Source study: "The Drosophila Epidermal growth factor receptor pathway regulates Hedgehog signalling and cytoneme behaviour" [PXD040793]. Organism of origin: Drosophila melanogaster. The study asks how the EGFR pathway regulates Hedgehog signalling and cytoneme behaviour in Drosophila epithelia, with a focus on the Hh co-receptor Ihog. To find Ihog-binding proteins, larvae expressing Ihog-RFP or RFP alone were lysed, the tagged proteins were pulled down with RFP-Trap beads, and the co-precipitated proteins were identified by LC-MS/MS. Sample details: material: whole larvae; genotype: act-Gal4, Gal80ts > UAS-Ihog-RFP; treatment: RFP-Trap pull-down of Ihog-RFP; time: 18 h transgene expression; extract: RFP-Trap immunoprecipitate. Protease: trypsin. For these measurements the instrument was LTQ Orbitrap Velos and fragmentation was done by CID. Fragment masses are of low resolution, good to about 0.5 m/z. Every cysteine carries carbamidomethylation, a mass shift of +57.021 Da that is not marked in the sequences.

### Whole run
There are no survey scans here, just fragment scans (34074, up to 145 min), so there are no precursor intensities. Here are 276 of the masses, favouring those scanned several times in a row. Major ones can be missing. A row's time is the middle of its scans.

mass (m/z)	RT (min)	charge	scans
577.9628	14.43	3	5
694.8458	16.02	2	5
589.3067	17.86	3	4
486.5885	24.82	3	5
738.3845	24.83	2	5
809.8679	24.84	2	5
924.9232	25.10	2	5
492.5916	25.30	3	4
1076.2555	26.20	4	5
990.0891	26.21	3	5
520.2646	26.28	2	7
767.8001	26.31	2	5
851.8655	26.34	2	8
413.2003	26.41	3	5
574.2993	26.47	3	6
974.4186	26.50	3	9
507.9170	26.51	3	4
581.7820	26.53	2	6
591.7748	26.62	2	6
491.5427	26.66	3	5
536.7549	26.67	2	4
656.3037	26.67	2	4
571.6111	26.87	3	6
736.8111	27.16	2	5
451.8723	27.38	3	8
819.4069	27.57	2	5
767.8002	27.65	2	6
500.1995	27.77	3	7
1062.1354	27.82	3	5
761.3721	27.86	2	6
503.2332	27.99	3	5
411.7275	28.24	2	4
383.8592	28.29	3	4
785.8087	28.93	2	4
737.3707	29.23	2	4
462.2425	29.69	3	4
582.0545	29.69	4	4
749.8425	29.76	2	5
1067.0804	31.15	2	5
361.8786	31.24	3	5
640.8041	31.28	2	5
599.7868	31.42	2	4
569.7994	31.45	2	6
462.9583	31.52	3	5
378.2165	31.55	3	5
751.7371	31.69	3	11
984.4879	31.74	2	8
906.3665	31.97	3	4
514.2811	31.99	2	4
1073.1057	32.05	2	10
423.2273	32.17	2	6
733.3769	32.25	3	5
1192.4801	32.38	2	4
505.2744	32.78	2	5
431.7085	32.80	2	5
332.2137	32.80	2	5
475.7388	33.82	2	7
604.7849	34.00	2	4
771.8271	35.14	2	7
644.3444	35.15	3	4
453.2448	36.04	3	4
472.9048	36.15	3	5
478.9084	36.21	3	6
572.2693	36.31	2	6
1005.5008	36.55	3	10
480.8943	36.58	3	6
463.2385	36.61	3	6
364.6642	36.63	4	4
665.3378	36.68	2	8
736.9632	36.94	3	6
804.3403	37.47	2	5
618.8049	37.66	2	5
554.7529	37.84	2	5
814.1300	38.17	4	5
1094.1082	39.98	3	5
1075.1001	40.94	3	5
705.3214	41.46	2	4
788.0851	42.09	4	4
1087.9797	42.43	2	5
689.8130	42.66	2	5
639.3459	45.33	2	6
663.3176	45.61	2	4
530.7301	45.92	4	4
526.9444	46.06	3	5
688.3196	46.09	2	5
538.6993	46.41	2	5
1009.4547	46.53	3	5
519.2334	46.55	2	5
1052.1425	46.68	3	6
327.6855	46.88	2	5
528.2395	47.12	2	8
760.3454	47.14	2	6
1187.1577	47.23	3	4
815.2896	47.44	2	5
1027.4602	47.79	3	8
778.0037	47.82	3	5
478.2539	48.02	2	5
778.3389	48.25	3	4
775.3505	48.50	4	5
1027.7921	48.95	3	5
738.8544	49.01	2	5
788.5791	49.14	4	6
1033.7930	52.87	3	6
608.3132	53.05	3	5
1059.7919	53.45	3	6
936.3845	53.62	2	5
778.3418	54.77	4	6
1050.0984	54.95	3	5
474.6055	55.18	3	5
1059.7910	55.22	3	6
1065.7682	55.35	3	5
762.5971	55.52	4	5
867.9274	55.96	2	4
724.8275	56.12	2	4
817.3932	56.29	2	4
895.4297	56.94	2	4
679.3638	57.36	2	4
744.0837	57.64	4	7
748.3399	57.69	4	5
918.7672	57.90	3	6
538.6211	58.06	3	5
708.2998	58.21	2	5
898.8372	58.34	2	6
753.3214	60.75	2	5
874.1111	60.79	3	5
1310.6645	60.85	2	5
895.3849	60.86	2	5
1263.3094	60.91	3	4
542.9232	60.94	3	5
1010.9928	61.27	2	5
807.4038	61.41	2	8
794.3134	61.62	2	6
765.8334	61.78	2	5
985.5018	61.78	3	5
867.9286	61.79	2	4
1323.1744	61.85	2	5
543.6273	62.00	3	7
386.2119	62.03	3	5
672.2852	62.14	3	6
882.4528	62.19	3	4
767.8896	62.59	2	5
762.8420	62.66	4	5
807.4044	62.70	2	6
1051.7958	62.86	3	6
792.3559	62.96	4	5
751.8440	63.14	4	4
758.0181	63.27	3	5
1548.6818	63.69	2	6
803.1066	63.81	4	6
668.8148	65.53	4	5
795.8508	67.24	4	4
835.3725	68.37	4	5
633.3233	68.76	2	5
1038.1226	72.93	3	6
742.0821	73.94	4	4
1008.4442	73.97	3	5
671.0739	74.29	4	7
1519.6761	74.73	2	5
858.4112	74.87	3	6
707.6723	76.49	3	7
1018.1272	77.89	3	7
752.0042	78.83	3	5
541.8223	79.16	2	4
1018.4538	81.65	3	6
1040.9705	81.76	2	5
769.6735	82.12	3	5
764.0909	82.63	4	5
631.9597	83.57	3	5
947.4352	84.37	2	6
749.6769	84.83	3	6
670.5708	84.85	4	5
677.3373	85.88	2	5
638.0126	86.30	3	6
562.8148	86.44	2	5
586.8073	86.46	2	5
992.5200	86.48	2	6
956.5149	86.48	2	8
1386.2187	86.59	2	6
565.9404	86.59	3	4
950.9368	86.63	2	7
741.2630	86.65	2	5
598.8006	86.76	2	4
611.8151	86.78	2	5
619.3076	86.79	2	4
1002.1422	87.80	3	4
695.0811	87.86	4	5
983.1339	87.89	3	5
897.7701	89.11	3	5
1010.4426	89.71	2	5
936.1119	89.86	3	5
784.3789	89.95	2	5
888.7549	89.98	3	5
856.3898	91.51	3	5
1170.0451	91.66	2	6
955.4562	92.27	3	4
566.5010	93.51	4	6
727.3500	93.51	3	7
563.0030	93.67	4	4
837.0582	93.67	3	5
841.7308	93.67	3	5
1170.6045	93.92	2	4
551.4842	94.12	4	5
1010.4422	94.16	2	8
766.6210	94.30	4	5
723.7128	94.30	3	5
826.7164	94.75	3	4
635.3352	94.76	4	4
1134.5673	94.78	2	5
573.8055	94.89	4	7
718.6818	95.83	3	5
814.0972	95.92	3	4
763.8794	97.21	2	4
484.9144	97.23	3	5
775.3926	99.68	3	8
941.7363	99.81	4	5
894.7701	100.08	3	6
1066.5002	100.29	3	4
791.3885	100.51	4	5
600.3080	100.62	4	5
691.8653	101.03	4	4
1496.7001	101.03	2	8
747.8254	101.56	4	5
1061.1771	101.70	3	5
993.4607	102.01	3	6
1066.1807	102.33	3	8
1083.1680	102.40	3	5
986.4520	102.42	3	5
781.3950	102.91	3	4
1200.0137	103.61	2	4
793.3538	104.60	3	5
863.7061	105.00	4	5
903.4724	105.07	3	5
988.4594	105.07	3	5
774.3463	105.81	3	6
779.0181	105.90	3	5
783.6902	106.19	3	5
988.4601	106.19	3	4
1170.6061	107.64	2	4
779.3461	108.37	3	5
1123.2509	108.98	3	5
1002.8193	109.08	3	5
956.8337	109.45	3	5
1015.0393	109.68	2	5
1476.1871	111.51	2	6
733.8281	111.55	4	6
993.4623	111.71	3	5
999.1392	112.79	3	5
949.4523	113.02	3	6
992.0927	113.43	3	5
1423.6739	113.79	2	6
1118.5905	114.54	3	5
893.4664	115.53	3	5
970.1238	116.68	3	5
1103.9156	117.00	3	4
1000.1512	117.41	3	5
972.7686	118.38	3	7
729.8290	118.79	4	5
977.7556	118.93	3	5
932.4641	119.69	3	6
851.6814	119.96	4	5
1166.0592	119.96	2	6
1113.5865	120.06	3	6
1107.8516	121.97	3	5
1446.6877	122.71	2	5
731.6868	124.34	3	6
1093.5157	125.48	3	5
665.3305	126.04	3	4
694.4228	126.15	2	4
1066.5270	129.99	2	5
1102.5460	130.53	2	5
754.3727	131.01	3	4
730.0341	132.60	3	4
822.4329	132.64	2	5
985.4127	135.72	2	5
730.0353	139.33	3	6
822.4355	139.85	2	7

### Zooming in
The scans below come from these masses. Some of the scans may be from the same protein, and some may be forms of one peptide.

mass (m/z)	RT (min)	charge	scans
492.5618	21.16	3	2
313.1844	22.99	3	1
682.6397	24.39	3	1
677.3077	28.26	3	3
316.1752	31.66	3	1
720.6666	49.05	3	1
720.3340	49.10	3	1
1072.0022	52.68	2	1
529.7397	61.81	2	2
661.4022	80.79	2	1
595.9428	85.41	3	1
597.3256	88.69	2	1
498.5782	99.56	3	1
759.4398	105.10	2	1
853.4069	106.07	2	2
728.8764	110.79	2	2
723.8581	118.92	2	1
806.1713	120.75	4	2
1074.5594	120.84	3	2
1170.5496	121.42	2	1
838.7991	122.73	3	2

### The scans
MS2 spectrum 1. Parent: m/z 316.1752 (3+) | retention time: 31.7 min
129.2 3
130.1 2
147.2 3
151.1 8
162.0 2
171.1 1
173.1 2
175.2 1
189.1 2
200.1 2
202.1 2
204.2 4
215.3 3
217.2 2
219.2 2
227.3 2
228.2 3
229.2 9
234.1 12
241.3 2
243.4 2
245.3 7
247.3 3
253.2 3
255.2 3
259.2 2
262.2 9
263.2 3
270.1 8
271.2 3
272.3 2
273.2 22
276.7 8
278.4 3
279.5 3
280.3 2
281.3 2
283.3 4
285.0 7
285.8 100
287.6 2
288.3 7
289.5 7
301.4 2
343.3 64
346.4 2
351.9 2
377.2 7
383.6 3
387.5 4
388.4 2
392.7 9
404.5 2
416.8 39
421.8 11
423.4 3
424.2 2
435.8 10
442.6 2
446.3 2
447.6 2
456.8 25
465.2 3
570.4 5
Labelled peaks:
- 147.2: y1 +K
- 204.2: y2 +G
- 229.2: y4++ +RP
- 570.4: y5 +L
- 285.8: y5++
- 343.3: y6++ +D
- 416.8: y7++ +F
- 262.2: b2 +NF
- 377.2: b3 +D
- 234.1: a2
Peptide call: NFDLRPGK (confident)

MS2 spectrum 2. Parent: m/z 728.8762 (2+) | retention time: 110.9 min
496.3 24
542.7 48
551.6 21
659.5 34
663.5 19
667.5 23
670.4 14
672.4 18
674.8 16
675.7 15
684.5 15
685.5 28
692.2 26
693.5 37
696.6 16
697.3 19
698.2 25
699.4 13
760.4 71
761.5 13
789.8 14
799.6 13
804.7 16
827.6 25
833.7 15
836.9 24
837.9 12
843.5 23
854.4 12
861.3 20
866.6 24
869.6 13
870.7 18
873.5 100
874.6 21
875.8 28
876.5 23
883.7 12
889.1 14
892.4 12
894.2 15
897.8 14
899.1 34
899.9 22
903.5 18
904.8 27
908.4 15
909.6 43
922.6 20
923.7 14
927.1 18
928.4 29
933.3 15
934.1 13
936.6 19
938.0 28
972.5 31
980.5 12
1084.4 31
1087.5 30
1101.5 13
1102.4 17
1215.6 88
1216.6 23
Labelled peaks:
- 496.3: y4
- 659.5: y5 +Y
- 760.4: y6 +T
- 873.5: y7 +L
- 972.5: y8 +V
- 1087.5: y9 +D
- 1215.6: y11 +GA
- 672.4: y12++ +Q
- 697.3: b7
- 761.5: y6 iso1
- 874.6: y7 iso1
- 1216.6: y11 iso1
Peptide call: LQGADVLTYFSSR (confident)

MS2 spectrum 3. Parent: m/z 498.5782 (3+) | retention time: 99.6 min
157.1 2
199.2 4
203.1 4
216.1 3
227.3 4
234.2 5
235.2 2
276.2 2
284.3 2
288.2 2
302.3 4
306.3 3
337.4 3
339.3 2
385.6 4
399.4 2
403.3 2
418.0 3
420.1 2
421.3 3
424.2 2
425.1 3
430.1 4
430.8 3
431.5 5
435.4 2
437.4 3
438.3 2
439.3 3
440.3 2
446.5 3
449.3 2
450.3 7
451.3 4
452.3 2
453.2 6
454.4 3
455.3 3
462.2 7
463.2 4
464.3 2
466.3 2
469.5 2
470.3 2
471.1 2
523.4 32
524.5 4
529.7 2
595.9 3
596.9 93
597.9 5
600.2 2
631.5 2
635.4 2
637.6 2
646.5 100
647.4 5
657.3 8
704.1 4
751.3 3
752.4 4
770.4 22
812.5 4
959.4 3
Labelled peaks:
- 234.2: y2 +SK
- 337.4: y6++
- 523.4: y8++ +WW
- 596.9: y9++ +F
- 646.5: y10++ +V
- 704.1: y11++ +D
- 203.1: b2 +SD
- 302.3: b3 +V
- 449.3: b4 +F
- 635.4: b5 +W
Peptide call: SDVFWWARPDSK (confident)

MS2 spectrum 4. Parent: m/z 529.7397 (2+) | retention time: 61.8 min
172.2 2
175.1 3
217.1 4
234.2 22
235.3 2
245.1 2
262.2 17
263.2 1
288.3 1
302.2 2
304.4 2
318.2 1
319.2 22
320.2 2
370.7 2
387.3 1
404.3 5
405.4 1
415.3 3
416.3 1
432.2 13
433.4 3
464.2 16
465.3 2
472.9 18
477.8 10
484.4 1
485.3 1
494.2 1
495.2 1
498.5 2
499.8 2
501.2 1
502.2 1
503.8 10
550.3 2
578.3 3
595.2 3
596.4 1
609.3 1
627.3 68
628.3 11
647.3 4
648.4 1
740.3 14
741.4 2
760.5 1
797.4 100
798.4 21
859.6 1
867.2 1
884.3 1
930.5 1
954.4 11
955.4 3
Labelled peaks:
- 175.1: y1 +R
- 464.2: y3 +CE
- 627.3: y4 +Y
- 740.3: y5 +L
- 797.4: y6 +G
- 472.9: y7++ +F
- 262.2: b2 +NF
- 319.2: b3 +G
- 432.2: b4 +L
- 595.2: b5 +Y
- 245.1: b2-NH3
- 415.3: b4-NH3
- 578.3: b5-NH3
- 234.2: a2
- 416.3: b4-NH3 iso1
- 433.4: b4 iso1
- 465.3: y3 iso1
- 596.4: b5 iso1
- 628.3: y4 iso1
- 741.4: y5 iso1
- 798.4: y6 iso1
Peptide call: NFGLYCER (confident)

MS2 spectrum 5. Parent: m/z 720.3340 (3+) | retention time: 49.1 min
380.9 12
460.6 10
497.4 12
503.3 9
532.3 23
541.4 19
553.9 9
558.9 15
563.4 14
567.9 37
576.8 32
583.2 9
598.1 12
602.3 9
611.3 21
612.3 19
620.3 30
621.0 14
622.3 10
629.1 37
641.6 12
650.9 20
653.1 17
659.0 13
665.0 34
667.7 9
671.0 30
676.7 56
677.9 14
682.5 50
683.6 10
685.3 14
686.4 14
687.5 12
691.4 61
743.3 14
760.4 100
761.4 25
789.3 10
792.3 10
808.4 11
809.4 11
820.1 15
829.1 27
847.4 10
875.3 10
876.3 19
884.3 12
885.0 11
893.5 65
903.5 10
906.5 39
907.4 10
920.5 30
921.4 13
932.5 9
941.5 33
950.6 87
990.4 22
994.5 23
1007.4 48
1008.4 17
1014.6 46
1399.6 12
Labelled peaks:
- 503.3: y4
- 760.4: y6 +PC
- 380.9: y6++
- 920.5: y7 +C
- 1007.4: y8 +S
- 583.2: y10++ +SA
- 563.4: b6
- 808.4: b9 +TGS
- 994.5: b11 +GE
- 541.4: b12++ +S
- 576.8: b13++ +A
- 620.3: b14++ +S
- 1399.6: b15 +C
- 829.1: b17++ +PC
- 893.5: b18++ +E
- 950.6: b19++ +N
- 1014.6: b20++ +K
- 743.3: y6-NH3
- 990.4: y8-NH3
- 847.4: b10-H2O
- 532.3: b12-H2O++
- 567.9: b13-H2O++
- 611.3: b14-H2O++
- 691.4: b15-H2O++
- 820.1: b17-H2O++
- 941.5: b19-H2O++
- 676.7: y12++ or b20+++
- 884.3: y17++ or b18-H2O++
- 761.4: y6 iso1
- 921.4: y7 iso1
- 1008.4: y8 iso1
Peptide call: AIHAAVTGSGESASCPCENKL (confident)

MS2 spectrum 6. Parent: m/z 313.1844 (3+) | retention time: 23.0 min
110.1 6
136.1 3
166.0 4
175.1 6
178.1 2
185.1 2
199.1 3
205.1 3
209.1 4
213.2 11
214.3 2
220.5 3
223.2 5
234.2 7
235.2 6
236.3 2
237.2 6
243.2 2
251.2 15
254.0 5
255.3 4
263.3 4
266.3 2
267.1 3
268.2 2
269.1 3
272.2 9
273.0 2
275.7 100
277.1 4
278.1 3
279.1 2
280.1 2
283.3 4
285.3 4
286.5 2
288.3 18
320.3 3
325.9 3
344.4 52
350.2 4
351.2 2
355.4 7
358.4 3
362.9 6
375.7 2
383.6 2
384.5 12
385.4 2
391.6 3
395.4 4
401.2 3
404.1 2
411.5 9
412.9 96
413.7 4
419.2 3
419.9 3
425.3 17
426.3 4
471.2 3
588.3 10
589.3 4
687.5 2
Labelled peaks:
- 175.1: y1 +R
- 288.3: y2 +L
- 425.3: y3 +H
- 213.2: y3++
- 588.3: y4 +Y
- 687.5: y5 +V
- 344.4: y5++
- 412.9: y6++ +H
- 275.7: y6+++
- 251.2: b2 +LH
- 350.2: b3 +V
- 223.2: a2
- 110.1: Imm-H
- 136.1: Imm-Y
- 426.3: y3 iso1
- 589.3: y4 iso1
Peptide call: LHVYHLR (confident)

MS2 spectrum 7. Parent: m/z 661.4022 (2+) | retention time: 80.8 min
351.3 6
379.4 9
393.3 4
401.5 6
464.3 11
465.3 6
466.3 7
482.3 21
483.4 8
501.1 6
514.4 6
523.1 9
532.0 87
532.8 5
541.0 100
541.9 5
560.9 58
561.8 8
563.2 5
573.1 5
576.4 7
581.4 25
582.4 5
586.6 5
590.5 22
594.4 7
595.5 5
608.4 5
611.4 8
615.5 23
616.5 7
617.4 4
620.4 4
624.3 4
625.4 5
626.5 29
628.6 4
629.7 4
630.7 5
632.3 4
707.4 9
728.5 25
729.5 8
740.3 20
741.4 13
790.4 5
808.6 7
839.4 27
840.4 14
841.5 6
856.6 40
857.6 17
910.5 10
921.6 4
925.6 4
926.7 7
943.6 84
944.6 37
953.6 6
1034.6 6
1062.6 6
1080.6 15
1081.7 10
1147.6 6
Labelled peaks:
- 401.5: y3 +LIR
- 514.4: y4 +L
- 615.5: y5 +T
- 728.5: y6 +L
- 856.6: y7 +Q
- 943.6: y8 +S
- 1080.6: y9 +H
- 541.0: y9++
- 590.5: y10++ +V
- 379.4: b4
- 466.3: b5 +S
- 594.4: b6 +Q
- 707.4: b7 +L
- 808.6: b8 +T
- 921.6: b9 +L
- 1034.6: b10 +L
- 1147.6: b11 +I
- 925.6: y8-H2O
- 926.7: y8-NH3
- 1062.6: y9-H2O
- 532.0: y9-H2O++
- 581.4: y10-H2O++
- 576.4: b6-H2O
- 790.4: b8-H2O
- 351.3: a4
- 616.5: y5 iso1
- 729.5: y6 iso1
- 857.6: y7 iso1
- 944.6: y8 iso1
- 1081.7: y9 iso1
Peptide call: AAVHSQLTLLIR (confident)

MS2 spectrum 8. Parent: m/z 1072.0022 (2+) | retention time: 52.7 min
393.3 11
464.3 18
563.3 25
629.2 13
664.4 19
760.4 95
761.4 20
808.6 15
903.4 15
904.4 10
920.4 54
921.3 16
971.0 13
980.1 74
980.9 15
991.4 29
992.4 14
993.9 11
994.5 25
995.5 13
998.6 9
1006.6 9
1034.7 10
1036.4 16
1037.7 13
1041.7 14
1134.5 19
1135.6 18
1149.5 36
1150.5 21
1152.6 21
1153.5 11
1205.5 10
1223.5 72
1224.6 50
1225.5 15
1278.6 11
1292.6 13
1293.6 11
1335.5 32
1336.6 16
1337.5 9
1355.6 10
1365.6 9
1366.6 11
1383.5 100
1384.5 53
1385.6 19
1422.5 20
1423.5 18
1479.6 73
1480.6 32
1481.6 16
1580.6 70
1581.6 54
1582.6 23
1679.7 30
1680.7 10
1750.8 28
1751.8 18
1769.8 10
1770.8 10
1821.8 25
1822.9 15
Labelled peaks:
- 760.4: y6
- 920.4: y7 +C
- 991.4: y8 +A
- 1149.5: y10 +SA
- 1278.6: y11 +E
- 1335.5: y12 +G
- 1422.5: y13 +S
- 1479.6: y14 +G
- 1580.6: y15 +T
- 1679.7: y16 +V
- 1750.8: y17 +A
- 1821.8: y18 +A
- 980.1: y19++ +H
- 1036.4: y20++ +I
- 393.3: b4
- 464.3: b5 +A
- 563.3: b6 +V
- 664.4: b7 +T
- 994.5: b11
- 1152.6: b13 +SA
- 1223.5: b14 +A
- 1383.5: b15 +C
- 1769.8: b18 +PCE
- 1006.6: b20++ +NK
- 971.0: y19-H2O++
- 1134.5: b13-H2O
- 1205.5: b14-H2O
- 1365.6: b15-H2O
- 1355.6: a15
- 761.4: y6 iso1
- 921.3: y7 iso1
- 992.4: y8 iso1
- 995.5: b11 iso1
- 1150.5: y10 iso1
- 1153.5: b13 iso1
- 1224.6: b14 iso1
- 1336.6: y12 iso1
- 1384.5: b15 iso1
- 1423.5: y13 iso1
- 1581.6: y15 iso1
- 1680.7: y16 iso1
- 1770.8: b18 iso1
- 1822.9: y18 iso1
Peptide call: AIHAAVTGSGESAACPCENKL (confident)

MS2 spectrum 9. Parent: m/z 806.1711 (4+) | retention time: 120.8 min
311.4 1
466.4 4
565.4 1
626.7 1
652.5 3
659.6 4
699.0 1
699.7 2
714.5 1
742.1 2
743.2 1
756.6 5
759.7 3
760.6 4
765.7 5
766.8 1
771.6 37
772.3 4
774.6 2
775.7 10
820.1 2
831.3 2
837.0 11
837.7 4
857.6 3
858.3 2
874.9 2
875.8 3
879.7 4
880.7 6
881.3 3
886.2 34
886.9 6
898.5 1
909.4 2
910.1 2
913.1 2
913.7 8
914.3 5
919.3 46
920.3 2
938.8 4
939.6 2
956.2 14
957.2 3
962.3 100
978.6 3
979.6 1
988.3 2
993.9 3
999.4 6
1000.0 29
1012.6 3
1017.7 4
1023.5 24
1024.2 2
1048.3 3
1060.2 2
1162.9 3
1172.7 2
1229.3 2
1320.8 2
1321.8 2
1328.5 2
Labelled peaks:
- 466.4: y4
- 652.5: y6 +SV
- 765.7: y7 +L
- 879.7: y8 +N
- 659.6: y12++
- 1012.6: y18++
- 1048.3: y19++ +A
- 1162.9: y21++ +TQ
- 775.7: y21+++
- 837.0: y23+++ +AL
- 886.2: y24+++ +F
- 919.3: y25+++ +V
- 1023.5: y28+++ +AIE
- 880.7: b9-H2O
- 766.8: y7 iso1
Peptide call: GPAIEVFALTQAFKDDSNPNKVNLSVGAYR (confident)

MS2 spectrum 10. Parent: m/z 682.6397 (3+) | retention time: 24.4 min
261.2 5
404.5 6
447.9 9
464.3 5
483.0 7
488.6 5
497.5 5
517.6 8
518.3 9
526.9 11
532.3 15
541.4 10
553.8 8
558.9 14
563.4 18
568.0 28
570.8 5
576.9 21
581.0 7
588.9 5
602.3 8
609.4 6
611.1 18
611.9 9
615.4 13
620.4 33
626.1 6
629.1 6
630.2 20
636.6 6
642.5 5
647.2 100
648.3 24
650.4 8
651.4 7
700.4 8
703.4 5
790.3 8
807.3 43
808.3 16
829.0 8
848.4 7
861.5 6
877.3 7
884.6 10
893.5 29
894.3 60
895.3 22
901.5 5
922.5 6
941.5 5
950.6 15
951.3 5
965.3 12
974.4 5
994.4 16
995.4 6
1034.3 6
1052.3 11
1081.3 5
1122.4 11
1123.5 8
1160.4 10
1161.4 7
Relative to scan 5, this peptide measures about 113.08 Da lighter. Shared peaks include that scan's b6, b11, b12++, b13++, b14++, b17++, b18++ and b19++. Shifted by that mass, divided by the ion's charge: scan 5's y6 to 647.2 (y5 here), y7 to 807.3 (y6 here), y8 to 894.3 (y7 here), y10++ to 526.9 (y9++ here).
Labelled peaks:
- 261.2: y2 +NK
- 647.2: y5 +PCE
- 807.3: y6 +C
- 894.3: y7 +S
- 447.9: y7++
- 965.3: y8 +A
- 1052.3: y9 +S
- 526.9: y9++
- 464.3: b5
- 563.4: b6 +V
- 994.4: b11
- 1081.3: b12 +S
- 541.4: b12++
- 576.9: b13++ +A
- 620.4: b14++ +S
- 700.4: b15++ +C
- 829.0: b17++ +PC
- 893.5: b18++ +E
- 950.6: b19++ +N
- 629.1: y5-H2O
- 630.2: y5-NH3
- 877.3: y7-NH3
- 1034.3: y9-H2O
- 703.4: b8-H2O
- 532.3: b12-H2O++
- 568.0: b13-H2O++
- 884.6: b18-H2O++
- 790.3: b9-H2O or y6-NH3
- 648.3: y5 iso1
- 895.3: y7 iso1
- 995.4: b11 iso1
Peptide call: AIHAAVTGSGESASCPCENK (confident)

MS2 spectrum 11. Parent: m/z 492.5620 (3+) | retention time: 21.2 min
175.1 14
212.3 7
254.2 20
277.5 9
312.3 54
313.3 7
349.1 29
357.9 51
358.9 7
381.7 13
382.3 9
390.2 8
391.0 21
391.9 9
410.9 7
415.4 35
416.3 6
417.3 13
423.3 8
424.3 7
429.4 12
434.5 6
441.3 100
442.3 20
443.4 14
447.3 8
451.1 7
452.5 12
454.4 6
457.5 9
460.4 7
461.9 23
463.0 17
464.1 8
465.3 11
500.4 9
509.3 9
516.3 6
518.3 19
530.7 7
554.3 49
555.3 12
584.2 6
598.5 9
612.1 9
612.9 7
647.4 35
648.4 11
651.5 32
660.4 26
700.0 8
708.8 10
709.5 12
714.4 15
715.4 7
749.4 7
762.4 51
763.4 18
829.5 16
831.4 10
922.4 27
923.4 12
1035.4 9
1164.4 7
Labelled peaks:
- 175.1: y1 +R
- 312.3: y2 +H
- 441.3: y3 +E
- 554.3: y4 +L
- 714.4: y5 +C
- 357.9: y5++
- 829.5: y6 +D
- 415.4: y6++
- 612.1: y9++ +YTE
- 660.4: y10++ +P
- 254.2: b2 +RP
- 417.3: b3 +Y
- 647.4: b5 +TE
- 762.4: b6 +D
- 381.7: b6++
- 922.4: b7 +C
- 461.9: b7++
- 1035.4: b8 +L
- 1164.4: b9 +E
- 651.5: b10++ +H
- 423.3: y3-H2O
- 500.4: b4-H2O
- 509.3: b8-H2O++
- 277.5: y6+++ or y4++
- 518.3: b4 or b8++
- 442.3: y3 iso1
- 555.3: y4 iso1
- 648.4: b5 iso1
- 715.4: y5 iso1
- 763.4: b6 iso1
- 923.4: b7 iso1
Peptide call: RPYTEDCLEHR (confident)

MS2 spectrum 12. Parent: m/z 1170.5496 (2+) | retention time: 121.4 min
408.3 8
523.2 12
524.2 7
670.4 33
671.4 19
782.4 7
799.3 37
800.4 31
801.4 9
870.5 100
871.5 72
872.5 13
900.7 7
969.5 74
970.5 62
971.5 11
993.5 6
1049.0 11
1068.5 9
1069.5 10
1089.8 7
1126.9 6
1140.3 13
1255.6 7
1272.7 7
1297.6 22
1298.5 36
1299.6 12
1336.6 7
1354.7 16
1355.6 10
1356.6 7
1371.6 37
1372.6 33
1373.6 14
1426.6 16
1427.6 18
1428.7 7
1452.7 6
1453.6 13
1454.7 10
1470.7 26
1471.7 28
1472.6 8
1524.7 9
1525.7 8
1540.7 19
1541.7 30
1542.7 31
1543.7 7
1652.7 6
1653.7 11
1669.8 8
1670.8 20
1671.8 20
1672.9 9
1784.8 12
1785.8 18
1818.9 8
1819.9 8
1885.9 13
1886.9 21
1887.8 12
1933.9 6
Labelled peaks:
- 408.3: y3 +NFK
- 523.2: y4 +D
- 670.4: y5 +F
- 799.3: y6 +E
- 870.5: y7 +A
- 969.5: y8 +V
- 1068.5: y9 +V
- 1297.6: y11 +DN
- 1426.6: y12 +E
- 1540.7: y13 +N
- 1669.8: y14 +E
- 1784.8: y15 +D
- 1885.9: y16 +T
- 1272.7: b11
- 1371.6: b12 +V
- 1470.7: b13 +V
- 1541.7: b14 +A
- 1670.8: b15 +E
- 1255.6: b11-NH3
- 1452.7: b13-H2O
- 1453.6: b13-NH3
- 1524.7: b14-NH3
- 1653.7: b15-NH3
- 871.5: y7 iso1
- 1372.6: b12 iso1
- 1454.7: b13-NH3 iso1
- 1471.7: b13 iso1
- 1525.7: b14-NH3 iso1
- 1542.7: b14 iso1
- 1671.8: b15 iso1
Peptide call: ILEVTDENEDNVVAEFDNFK (confident)

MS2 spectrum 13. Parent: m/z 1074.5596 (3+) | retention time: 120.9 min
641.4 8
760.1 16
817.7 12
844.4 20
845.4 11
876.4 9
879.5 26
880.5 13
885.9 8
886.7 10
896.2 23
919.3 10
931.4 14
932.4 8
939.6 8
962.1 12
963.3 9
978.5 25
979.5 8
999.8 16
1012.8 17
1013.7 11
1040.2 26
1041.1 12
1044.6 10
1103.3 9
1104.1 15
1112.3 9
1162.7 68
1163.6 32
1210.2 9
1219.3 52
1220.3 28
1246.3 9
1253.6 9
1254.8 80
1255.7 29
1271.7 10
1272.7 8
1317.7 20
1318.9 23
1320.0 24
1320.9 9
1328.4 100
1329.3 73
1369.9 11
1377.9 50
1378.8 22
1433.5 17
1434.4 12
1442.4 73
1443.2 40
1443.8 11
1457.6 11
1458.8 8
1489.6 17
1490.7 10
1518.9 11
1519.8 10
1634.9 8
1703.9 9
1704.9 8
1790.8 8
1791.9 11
The same neutral mass as scan 9, at another charge and at about the same time. The peaks in common include scan 9's y8, y18++ and y21++.
Labelled peaks:
- 879.5: y8
- 978.5: y9 +V
- 1317.7: y12 +PNK
- 1518.9: y14 +SN
- 760.1: y14++
- 817.7: y15++ +D
- 1012.8: y18++ +FKD
- 1112.3: y20++ +QA
- 1162.7: y21++ +T
- 1219.3: y22++ +L
- 1254.8: y23++ +A
- 1328.4: y24++ +F
- 1377.9: y25++ +V
- 1442.4: y26++ +E
- 1703.9: b16
- 1790.8: b17 +S
- 896.2: b17++
- 1369.9: b26-H2O++
- 962.1: y26+++ or b28+++
- 979.5: y9 iso1
- 1519.8: y14 iso1
- 1704.9: b16 iso1
- 1791.9: b17 iso1
Peptide call: GPAIEVFALTQAFKDDSNPNKVNLSVGAYR (confident)

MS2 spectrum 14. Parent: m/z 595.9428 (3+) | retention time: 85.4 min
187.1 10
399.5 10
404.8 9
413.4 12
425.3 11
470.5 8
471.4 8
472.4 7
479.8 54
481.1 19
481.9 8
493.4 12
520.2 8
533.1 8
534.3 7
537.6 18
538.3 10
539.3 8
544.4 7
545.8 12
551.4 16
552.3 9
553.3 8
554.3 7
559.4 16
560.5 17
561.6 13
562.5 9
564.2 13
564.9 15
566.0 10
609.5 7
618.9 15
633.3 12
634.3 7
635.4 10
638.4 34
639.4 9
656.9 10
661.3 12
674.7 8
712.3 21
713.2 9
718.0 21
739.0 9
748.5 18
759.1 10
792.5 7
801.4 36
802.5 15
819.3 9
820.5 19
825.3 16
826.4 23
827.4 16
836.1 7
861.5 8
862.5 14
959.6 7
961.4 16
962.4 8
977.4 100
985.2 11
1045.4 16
Labelled peaks:
- 551.4: y4
- 638.4: y5 +S
- 801.4: y6 +Y
- 961.4: y7 +C
- 836.1: y14++
- 425.3: b4
- 712.3: b7 +STV
- 825.3: b8 +L
- 413.4: b8++
- 493.4: b9++ +C
- 674.7: b12++ +YSL
- 739.0: b13++ +Q
- 820.5: b14++ +Y
- 609.5: b11-H2O++
- 639.4: y5 iso1
- 713.2: b7 iso1
- 802.5: y6 iso1
- 962.4: y7 iso1
Peptide call: DDGHSTVLCYSLQYK (confident)

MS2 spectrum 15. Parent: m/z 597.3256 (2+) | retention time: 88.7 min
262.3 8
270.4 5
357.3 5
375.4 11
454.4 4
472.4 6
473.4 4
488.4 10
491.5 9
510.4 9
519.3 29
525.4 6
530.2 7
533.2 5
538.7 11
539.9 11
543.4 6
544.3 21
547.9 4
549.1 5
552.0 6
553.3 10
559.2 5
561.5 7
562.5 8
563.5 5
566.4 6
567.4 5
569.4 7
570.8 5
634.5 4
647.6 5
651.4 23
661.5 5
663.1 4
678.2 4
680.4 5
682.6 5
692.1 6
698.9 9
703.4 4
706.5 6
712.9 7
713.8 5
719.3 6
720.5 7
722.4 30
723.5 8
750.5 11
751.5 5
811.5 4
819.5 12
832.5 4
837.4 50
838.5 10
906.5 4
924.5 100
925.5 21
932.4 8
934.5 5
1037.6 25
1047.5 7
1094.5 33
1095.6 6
Labelled peaks:
- 262.3: y2 +DK
- 375.4: y3 +I
- 488.4: y4 +I
- 651.4: y5 +Y
- 722.4: y6 +A
- 837.4: y7 +D
- 924.5: y8 +S
- 1037.6: y9 +L
- 519.3: y9++
- 1094.5: y10 +G
- 547.9: y10++
- 472.4: b5
- 543.4: b6 +A
- 819.5: b8 +YI
- 932.4: b9 +I
- 1047.5: b10 +D
- 634.5: y5-NH3
- 906.5: y8-H2O
- 510.4: y9-H2O++
- 525.4: b6-H2O
- 723.5: y6 iso1
- 838.5: y7 iso1
- 925.5: y8 iso1
- 1095.6: y10 iso1
Peptide call: VGLSDAYIIDK (confident)

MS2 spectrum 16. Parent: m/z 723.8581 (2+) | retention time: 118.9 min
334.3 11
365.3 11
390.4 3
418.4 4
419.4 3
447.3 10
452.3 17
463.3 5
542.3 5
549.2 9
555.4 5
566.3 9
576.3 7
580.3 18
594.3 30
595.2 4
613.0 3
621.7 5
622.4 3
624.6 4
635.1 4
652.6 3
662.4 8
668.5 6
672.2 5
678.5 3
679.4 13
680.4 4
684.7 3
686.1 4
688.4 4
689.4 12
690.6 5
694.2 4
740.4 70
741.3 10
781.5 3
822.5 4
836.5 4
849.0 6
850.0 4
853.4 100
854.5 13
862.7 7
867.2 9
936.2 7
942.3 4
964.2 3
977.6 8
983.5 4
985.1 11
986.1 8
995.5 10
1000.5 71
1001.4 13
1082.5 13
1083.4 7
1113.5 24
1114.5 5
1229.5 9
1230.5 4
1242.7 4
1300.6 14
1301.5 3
Labelled peaks:
- 365.3: y3 +FAK
- 452.3: y4 +S
- 580.3: y5 +Q
- 740.4: y6 +C
- 853.4: y7 +I
- 1000.5: y8 +F
- 1113.5: y9 +L
- 1242.7: y10 +E
- 334.3: b3 +GFE
- 447.3: b4 +L
- 594.3: b5 +F
- 995.5: b8 +ICQ
- 1082.5: b9 +S
- 1229.5: b10 +F
- 1300.6: b11 +A
- 836.5: y7-NH3
- 983.5: y8-NH3
- 576.3: b5-H2O
- 689.4: b6-H2O
- 977.6: b8-H2O
- 566.3: a5
- 679.4: a6
- 595.2: b5 iso1
- 741.3: y6 iso1
- 854.5: y7 iso1
- 1001.4: y8 iso1
- 1083.4: b9 iso1
- 1114.5: y9 iso1
- 1230.5: b10 iso1
- 1301.5: b11 iso1
Peptide call: GFELFICQSFAK (confident)

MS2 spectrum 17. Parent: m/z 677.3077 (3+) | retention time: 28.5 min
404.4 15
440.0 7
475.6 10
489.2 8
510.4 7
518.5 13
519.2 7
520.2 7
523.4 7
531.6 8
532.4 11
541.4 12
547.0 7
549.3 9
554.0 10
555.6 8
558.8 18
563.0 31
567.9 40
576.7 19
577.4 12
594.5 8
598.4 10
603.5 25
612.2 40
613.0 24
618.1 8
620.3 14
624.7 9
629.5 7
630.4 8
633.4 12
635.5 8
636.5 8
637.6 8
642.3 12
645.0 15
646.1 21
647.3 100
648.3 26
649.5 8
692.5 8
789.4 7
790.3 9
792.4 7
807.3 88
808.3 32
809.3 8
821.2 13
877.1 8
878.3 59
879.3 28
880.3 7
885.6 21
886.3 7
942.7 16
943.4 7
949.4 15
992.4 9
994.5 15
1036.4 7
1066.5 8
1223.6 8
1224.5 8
Compared with scan 8, the neutral mass is about 113.09 Da lighter. The peaks in common include scan 8's b11 and b14. Moved by the same mass: that scan's y6 to 647.3 (y5 here), y7 to 807.3 (y6 here), y8 to 878.3 (y7 here), y10 to 1036.4 (y9 here).
Labelled peaks:
- 647.3: y5
- 807.3: y6 +C
- 878.3: y7 +A
- 949.4: y8 +A
- 1036.4: y9 +S
- 994.5: b11
- 541.4: b12++ +S
- 576.7: b13++ +A
- 1223.6: b14 +A
- 692.5: b15++ +C
- 885.6: b18++ +PCE
- 942.7: b19++ +N
- 789.4: y6-H2O
- 532.4: b12-H2O++
- 567.9: b13-H2O++
- 612.2: b14++ or y11++
- 790.3: b9-H2O or y6-NH3
- 648.3: y5 iso1
- 808.3: y6 iso1
- 879.3: y7 iso1
Peptide call: AIHAAVTGSGESAACPCENK (confident)

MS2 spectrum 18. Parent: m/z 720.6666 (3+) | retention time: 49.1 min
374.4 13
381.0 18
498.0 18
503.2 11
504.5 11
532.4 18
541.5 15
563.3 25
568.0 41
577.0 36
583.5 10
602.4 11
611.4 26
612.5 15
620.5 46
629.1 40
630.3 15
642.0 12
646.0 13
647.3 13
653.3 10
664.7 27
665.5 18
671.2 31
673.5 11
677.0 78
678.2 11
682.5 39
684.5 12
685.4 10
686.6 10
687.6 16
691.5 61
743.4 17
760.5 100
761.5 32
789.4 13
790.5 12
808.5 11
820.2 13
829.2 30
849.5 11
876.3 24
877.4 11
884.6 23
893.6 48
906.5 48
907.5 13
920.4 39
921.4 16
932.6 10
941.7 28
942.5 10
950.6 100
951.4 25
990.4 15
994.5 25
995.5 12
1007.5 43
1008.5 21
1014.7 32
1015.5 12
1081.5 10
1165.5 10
Labelled peaks:
- 503.2: y4
- 760.5: y6 +PC
- 381.0: y6++
- 920.4: y7 +C
- 1007.5: y8 +S
- 1165.5: y10 +SA
- 583.5: y10++
- 808.5: b9
- 994.5: b11 +GE
- 498.0: b11++
- 1081.5: b12 +S
- 541.5: b12++
- 577.0: b13++ +A
- 620.5: b14++ +S
- 829.2: b17++ +CPC
- 893.6: b18++ +E
- 950.6: b19++ +N
- 1014.7: b20++ +K
- 743.4: y6-NH3
- 532.4: b12-H2O++
- 568.0: b13-H2O++
- 611.4: b14-H2O++
- 691.5: b15-H2O++
- 761.5: y6 iso1
- 921.4: y7 iso1
- 995.5: b11 iso1
- 1008.5: y8 iso1
Peptide call: AIHAAVTGSGESASCPCENKL selected as M+1 (confident)

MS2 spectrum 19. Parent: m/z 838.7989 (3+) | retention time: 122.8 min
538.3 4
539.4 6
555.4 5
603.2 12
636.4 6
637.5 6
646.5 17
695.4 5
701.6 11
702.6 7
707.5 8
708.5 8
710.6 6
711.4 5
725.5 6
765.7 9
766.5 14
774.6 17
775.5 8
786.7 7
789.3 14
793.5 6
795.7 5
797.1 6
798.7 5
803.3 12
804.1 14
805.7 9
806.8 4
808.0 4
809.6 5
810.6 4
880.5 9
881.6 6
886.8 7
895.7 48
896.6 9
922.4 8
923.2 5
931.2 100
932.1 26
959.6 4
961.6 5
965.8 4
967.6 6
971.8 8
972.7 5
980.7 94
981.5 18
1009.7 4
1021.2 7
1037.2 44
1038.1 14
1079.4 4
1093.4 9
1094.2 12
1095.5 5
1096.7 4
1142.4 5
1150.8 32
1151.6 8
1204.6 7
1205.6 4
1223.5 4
Labelled peaks:
- 539.4: y4
- 880.5: y8
- 1204.6: y11 +PNI
- 603.2: y11++
- 646.5: y12++ +S
- 710.6: y13++ +Q
- 774.6: y14++ +Q
- 895.7: y16++ +IE
- 931.2: y17++ +A
- 980.7: y18++ +V
- 1037.2: y19++ +L
- 1093.4: y20++ +L
- 1150.8: y21++ +N
- 555.4: b5
- 725.5: b7 +VA
- 967.6: b9 +IE
- 1095.5: b10 +Q
- 538.3: b5-NH3
- 636.4: b6-H2O
- 707.5: b7-H2O
- 708.5: b7-NH3
- 881.6: y8 iso1
- 1096.7: b10 iso1
- 1205.6: y11 iso1
Peptide call: TLNLLVAIEQQSPNIANGVHINR (confident)

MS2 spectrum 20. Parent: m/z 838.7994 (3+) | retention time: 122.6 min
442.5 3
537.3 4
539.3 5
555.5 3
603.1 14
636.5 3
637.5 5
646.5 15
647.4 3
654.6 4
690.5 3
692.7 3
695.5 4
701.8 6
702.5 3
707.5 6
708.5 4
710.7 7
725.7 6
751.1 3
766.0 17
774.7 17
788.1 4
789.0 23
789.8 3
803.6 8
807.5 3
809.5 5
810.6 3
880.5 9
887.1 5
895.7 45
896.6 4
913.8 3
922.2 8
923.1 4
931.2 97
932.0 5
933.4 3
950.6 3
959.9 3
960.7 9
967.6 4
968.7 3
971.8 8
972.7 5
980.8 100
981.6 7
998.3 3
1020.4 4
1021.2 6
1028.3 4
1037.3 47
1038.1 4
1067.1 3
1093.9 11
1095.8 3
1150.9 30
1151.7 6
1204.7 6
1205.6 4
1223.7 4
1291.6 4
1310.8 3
The same precursor as scan 19 and at about the same time. Shared peaks include scan 19's y12++, y14++, y16++, y17++, y18++, y19++, y20++ and y21++.
Labelled peaks:
- 539.3: y4
- 809.5: y7 +NGV
- 880.5: y8 +A
- 1204.7: y11 +PNI
- 603.1: y11++
- 1291.6: y12 +S
- 646.5: y12++
- 774.7: y14++ +QQ
- 895.7: y16++ +IE
- 931.2: y17++ +A
- 980.8: y18++ +V
- 1037.3: y19++ +L
- 1093.9: y20++ +L
- 1150.9: y21++ +N
- 442.5: b4
- 555.5: b5 +L
- 654.6: b6 +V
- 725.7: b7 +A
- 967.6: b9 +IE
- 1095.8: b10 +Q
- 1223.7: b11 +Q
- 1310.8: b12 +S
- 922.2: y17-H2O++
- 971.8: y18-H2O++
- 537.3: b5-H2O
- 636.5: b6-H2O
- 707.5: b7-H2O
- 950.6: b9-NH3
- 810.6: y7 iso1
- 968.7: b9 iso1
- 1205.6: y11 iso1
Peptide call: TLNLLVAIEQQSPNIANGVHINR (confident)

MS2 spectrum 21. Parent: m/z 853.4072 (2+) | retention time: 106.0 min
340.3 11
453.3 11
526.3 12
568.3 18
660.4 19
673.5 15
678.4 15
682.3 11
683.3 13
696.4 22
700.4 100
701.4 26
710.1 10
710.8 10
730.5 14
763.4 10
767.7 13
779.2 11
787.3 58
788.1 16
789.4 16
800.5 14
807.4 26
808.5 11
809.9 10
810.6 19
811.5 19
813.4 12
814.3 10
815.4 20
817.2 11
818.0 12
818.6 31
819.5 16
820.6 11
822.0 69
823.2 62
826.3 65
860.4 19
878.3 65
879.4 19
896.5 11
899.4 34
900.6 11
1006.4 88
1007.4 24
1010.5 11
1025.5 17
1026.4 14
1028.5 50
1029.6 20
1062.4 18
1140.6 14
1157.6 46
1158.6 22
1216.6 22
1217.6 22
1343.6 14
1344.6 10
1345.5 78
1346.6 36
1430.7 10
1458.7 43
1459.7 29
Labelled peaks:
- 700.4: y6
- 899.4: y8 +AK
- 1028.5: y9 +E
- 1157.6: y10 +E
- 1343.6: y11 +W
- 1430.7: y12 +S
- 818.0: y14++ +GF
- 807.4: b7
- 878.3: b8 +A
- 1006.4: b9 +K
- 1216.6: b11 +PL
- 1345.5: b12 +E
- 673.5: b12++
- 1458.7: b13 +I
- 787.3: b14++ +D
- 682.3: y6-H2O
- 683.3: y6-NH3
- 1010.5: y9-H2O
- 1140.6: y10-NH3
- 860.4: b8-H2O
- 701.4: y6 iso1
- 808.5: b7 iso1
- 879.4: b8 iso1
- 900.6: y8 iso1
- 1007.4: b9 iso1
- 1029.6: y9 iso1
- 1158.6: y10 iso1
- 1344.6: y11 iso1
- 1346.6: b12 iso1
- 1459.7: b13 iso1
Peptide call: AGFSWEEAKPLEIDN (confident)

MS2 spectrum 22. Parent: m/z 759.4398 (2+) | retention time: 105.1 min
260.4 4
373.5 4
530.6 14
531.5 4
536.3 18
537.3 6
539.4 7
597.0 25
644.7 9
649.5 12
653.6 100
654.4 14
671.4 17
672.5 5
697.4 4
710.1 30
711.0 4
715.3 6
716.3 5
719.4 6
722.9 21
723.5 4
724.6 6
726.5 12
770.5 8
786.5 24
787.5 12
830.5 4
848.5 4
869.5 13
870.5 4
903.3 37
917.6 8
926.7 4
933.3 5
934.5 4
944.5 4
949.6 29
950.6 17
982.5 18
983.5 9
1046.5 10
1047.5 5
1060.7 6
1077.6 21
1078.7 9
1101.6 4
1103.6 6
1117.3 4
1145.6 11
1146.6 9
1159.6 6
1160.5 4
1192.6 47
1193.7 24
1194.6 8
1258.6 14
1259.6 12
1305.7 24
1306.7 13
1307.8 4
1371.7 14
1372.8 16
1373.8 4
Labelled peaks:
- 536.3: y4
- 649.5: y5 +I
- 786.5: y6 +H
- 949.6: y7 +Y
- 1077.6: y8 +Q
- 539.4: y8++
- 1192.6: y9 +D
- 597.0: y9++
- 1305.7: y10 +I
- 653.6: y10++
- 710.1: y11++ +L
- 869.5: b7
- 982.5: b8 +I
- 1145.6: b9 +Y
- 1258.6: b10 +L
- 1371.7: b11 +L
- 1060.7: y8-NH3
- 715.3: b6-NH3
- 537.3: y4 iso1
- 787.5: y6 iso1
- 870.5: b7 iso1
- 950.6: y7 iso1
- 983.5: b8 iso1
- 1078.7: y8 iso1
- 1146.6: b9 iso1
- 1193.7: y9 iso1
- 1259.6: b10 iso1
- 1306.7: y10 iso1
Peptide call: VLIDQYHIYLLK (confident)

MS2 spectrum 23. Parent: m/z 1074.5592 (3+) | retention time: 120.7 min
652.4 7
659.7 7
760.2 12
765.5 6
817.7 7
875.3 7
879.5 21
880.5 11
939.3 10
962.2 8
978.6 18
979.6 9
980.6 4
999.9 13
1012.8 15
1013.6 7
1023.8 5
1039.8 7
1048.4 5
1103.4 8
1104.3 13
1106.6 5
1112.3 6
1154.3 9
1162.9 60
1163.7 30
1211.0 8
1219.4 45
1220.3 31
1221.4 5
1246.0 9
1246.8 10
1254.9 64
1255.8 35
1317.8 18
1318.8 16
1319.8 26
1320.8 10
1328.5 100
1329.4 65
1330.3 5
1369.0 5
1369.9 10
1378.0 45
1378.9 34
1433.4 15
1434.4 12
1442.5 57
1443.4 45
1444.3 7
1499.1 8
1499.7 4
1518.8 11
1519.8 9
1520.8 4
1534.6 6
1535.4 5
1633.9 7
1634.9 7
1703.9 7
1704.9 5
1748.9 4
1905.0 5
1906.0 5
The same neutral mass as scan 9, at another charge and at about the same time. Recurring here: that scan's y6, y7, y8, y18++ and y21++.
Labelled peaks:
- 652.4: y6
- 765.5: y7 +L
- 879.5: y8 +N
- 978.6: y9 +V
- 1106.6: y10 +K
- 1317.8: y12 +PN
- 1518.8: y14 +SN
- 760.2: y14++
- 1633.9: y15 +D
- 817.7: y15++
- 1748.9: y16 +D
- 939.3: y17++ +K
- 1012.8: y18++ +F
- 1112.3: y20++ +QA
- 1162.9: y21++ +T
- 1219.4: y22++ +L
- 1254.9: y23++ +A
- 1328.5: y24++ +F
- 1378.0: y25++ +V
- 1442.5: y26++ +E
- 1499.1: y27++ +I
- 999.9: y27+++
- 1534.6: y28++ +A
- 1703.9: b16
- 1905.0: b18 +SN
- 1433.4: y26-H2O++
- 1369.9: b26-H2O++
- 979.6: y9 iso1
- 1318.8: y12 iso1
- 1519.8: y14 iso1
- 1634.9: y15 iso1
- 1704.9: b16 iso1
- 1906.0: b18 iso1
Peptide call: GPAIEVFALTQAFKDDSNPNKVNLSVGAYR (confident)

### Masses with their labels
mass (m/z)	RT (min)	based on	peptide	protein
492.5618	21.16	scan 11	RPYTEDCLEHR	Obsc
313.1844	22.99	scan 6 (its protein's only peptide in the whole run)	LHVYHLR	yellow-f (rests on one peptide)
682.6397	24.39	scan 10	AIHAAVTGSGESASCPCENK	a variant or close relative of Got1
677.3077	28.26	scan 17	AIHAAVTGSGESAACPCENK	Got1
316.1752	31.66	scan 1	NFDLRPGK	Sams
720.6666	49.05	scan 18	AIHAAVTGSGESASCPCENKL selected as M+1	a variant or close relative of Got1
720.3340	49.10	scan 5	AIHAAVTGSGESASCPCENKL	a variant or close relative of Got1
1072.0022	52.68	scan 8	AIHAAVTGSGESAACPCENKL	Got1
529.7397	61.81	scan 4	NFGLYCER	Got1
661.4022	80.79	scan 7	AAVHSQLTLLIR	Got1
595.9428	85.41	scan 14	DDGHSTVLCYSLQYK	Obsc
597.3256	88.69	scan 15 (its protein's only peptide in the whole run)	VGLSDAYIIDK	Lethal (1) G0289, isoform D (A0ACD4DAV1) (rests on one peptide)
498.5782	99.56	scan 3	SDVFWWARPDSK	Sams
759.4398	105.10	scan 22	VLIDQYHIYLLK	Got1
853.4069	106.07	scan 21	AGFSWEEAKPLEIDN	Sams
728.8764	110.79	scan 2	LQGADVLTYFSSR	Obsc
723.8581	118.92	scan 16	GFELFICQSFAK	Got1
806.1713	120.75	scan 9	GPAIEVFALTQAFKDDSNPNKVNLSVGAYR	Got1
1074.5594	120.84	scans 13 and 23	GPAIEVFALTQAFKDDSNPNKVNLSVGAYR	Got1
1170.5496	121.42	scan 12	ILEVTDENEDNVVAEFDNFK	Obsc
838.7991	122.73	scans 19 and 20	TLNLLVAIEQQSPNIANGVHINR	a variant or close relative of Sams

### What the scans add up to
- Scans 1, 3, 19, 20 and 21: 4 peptides of S-adenosylmethionine synthase (Sams, P40320) or of its close relatives.
- Scans 2, 11, 12 and 14: 4 peptides of Protein Obscurin (Obsc, A8DYP0). These scans cover residues 3773-3787, 3927-3946, 3975-3987 and 4139-4149 of its 4218 residues.
- Scans 4, 5, 7, 8, 9, 10, 13, 16, 17, 18, 22 and 23: 9 peptides of Aspartate aminotransferase, cytoplasmic (Got1, Q8IHB4) or of its close relatives.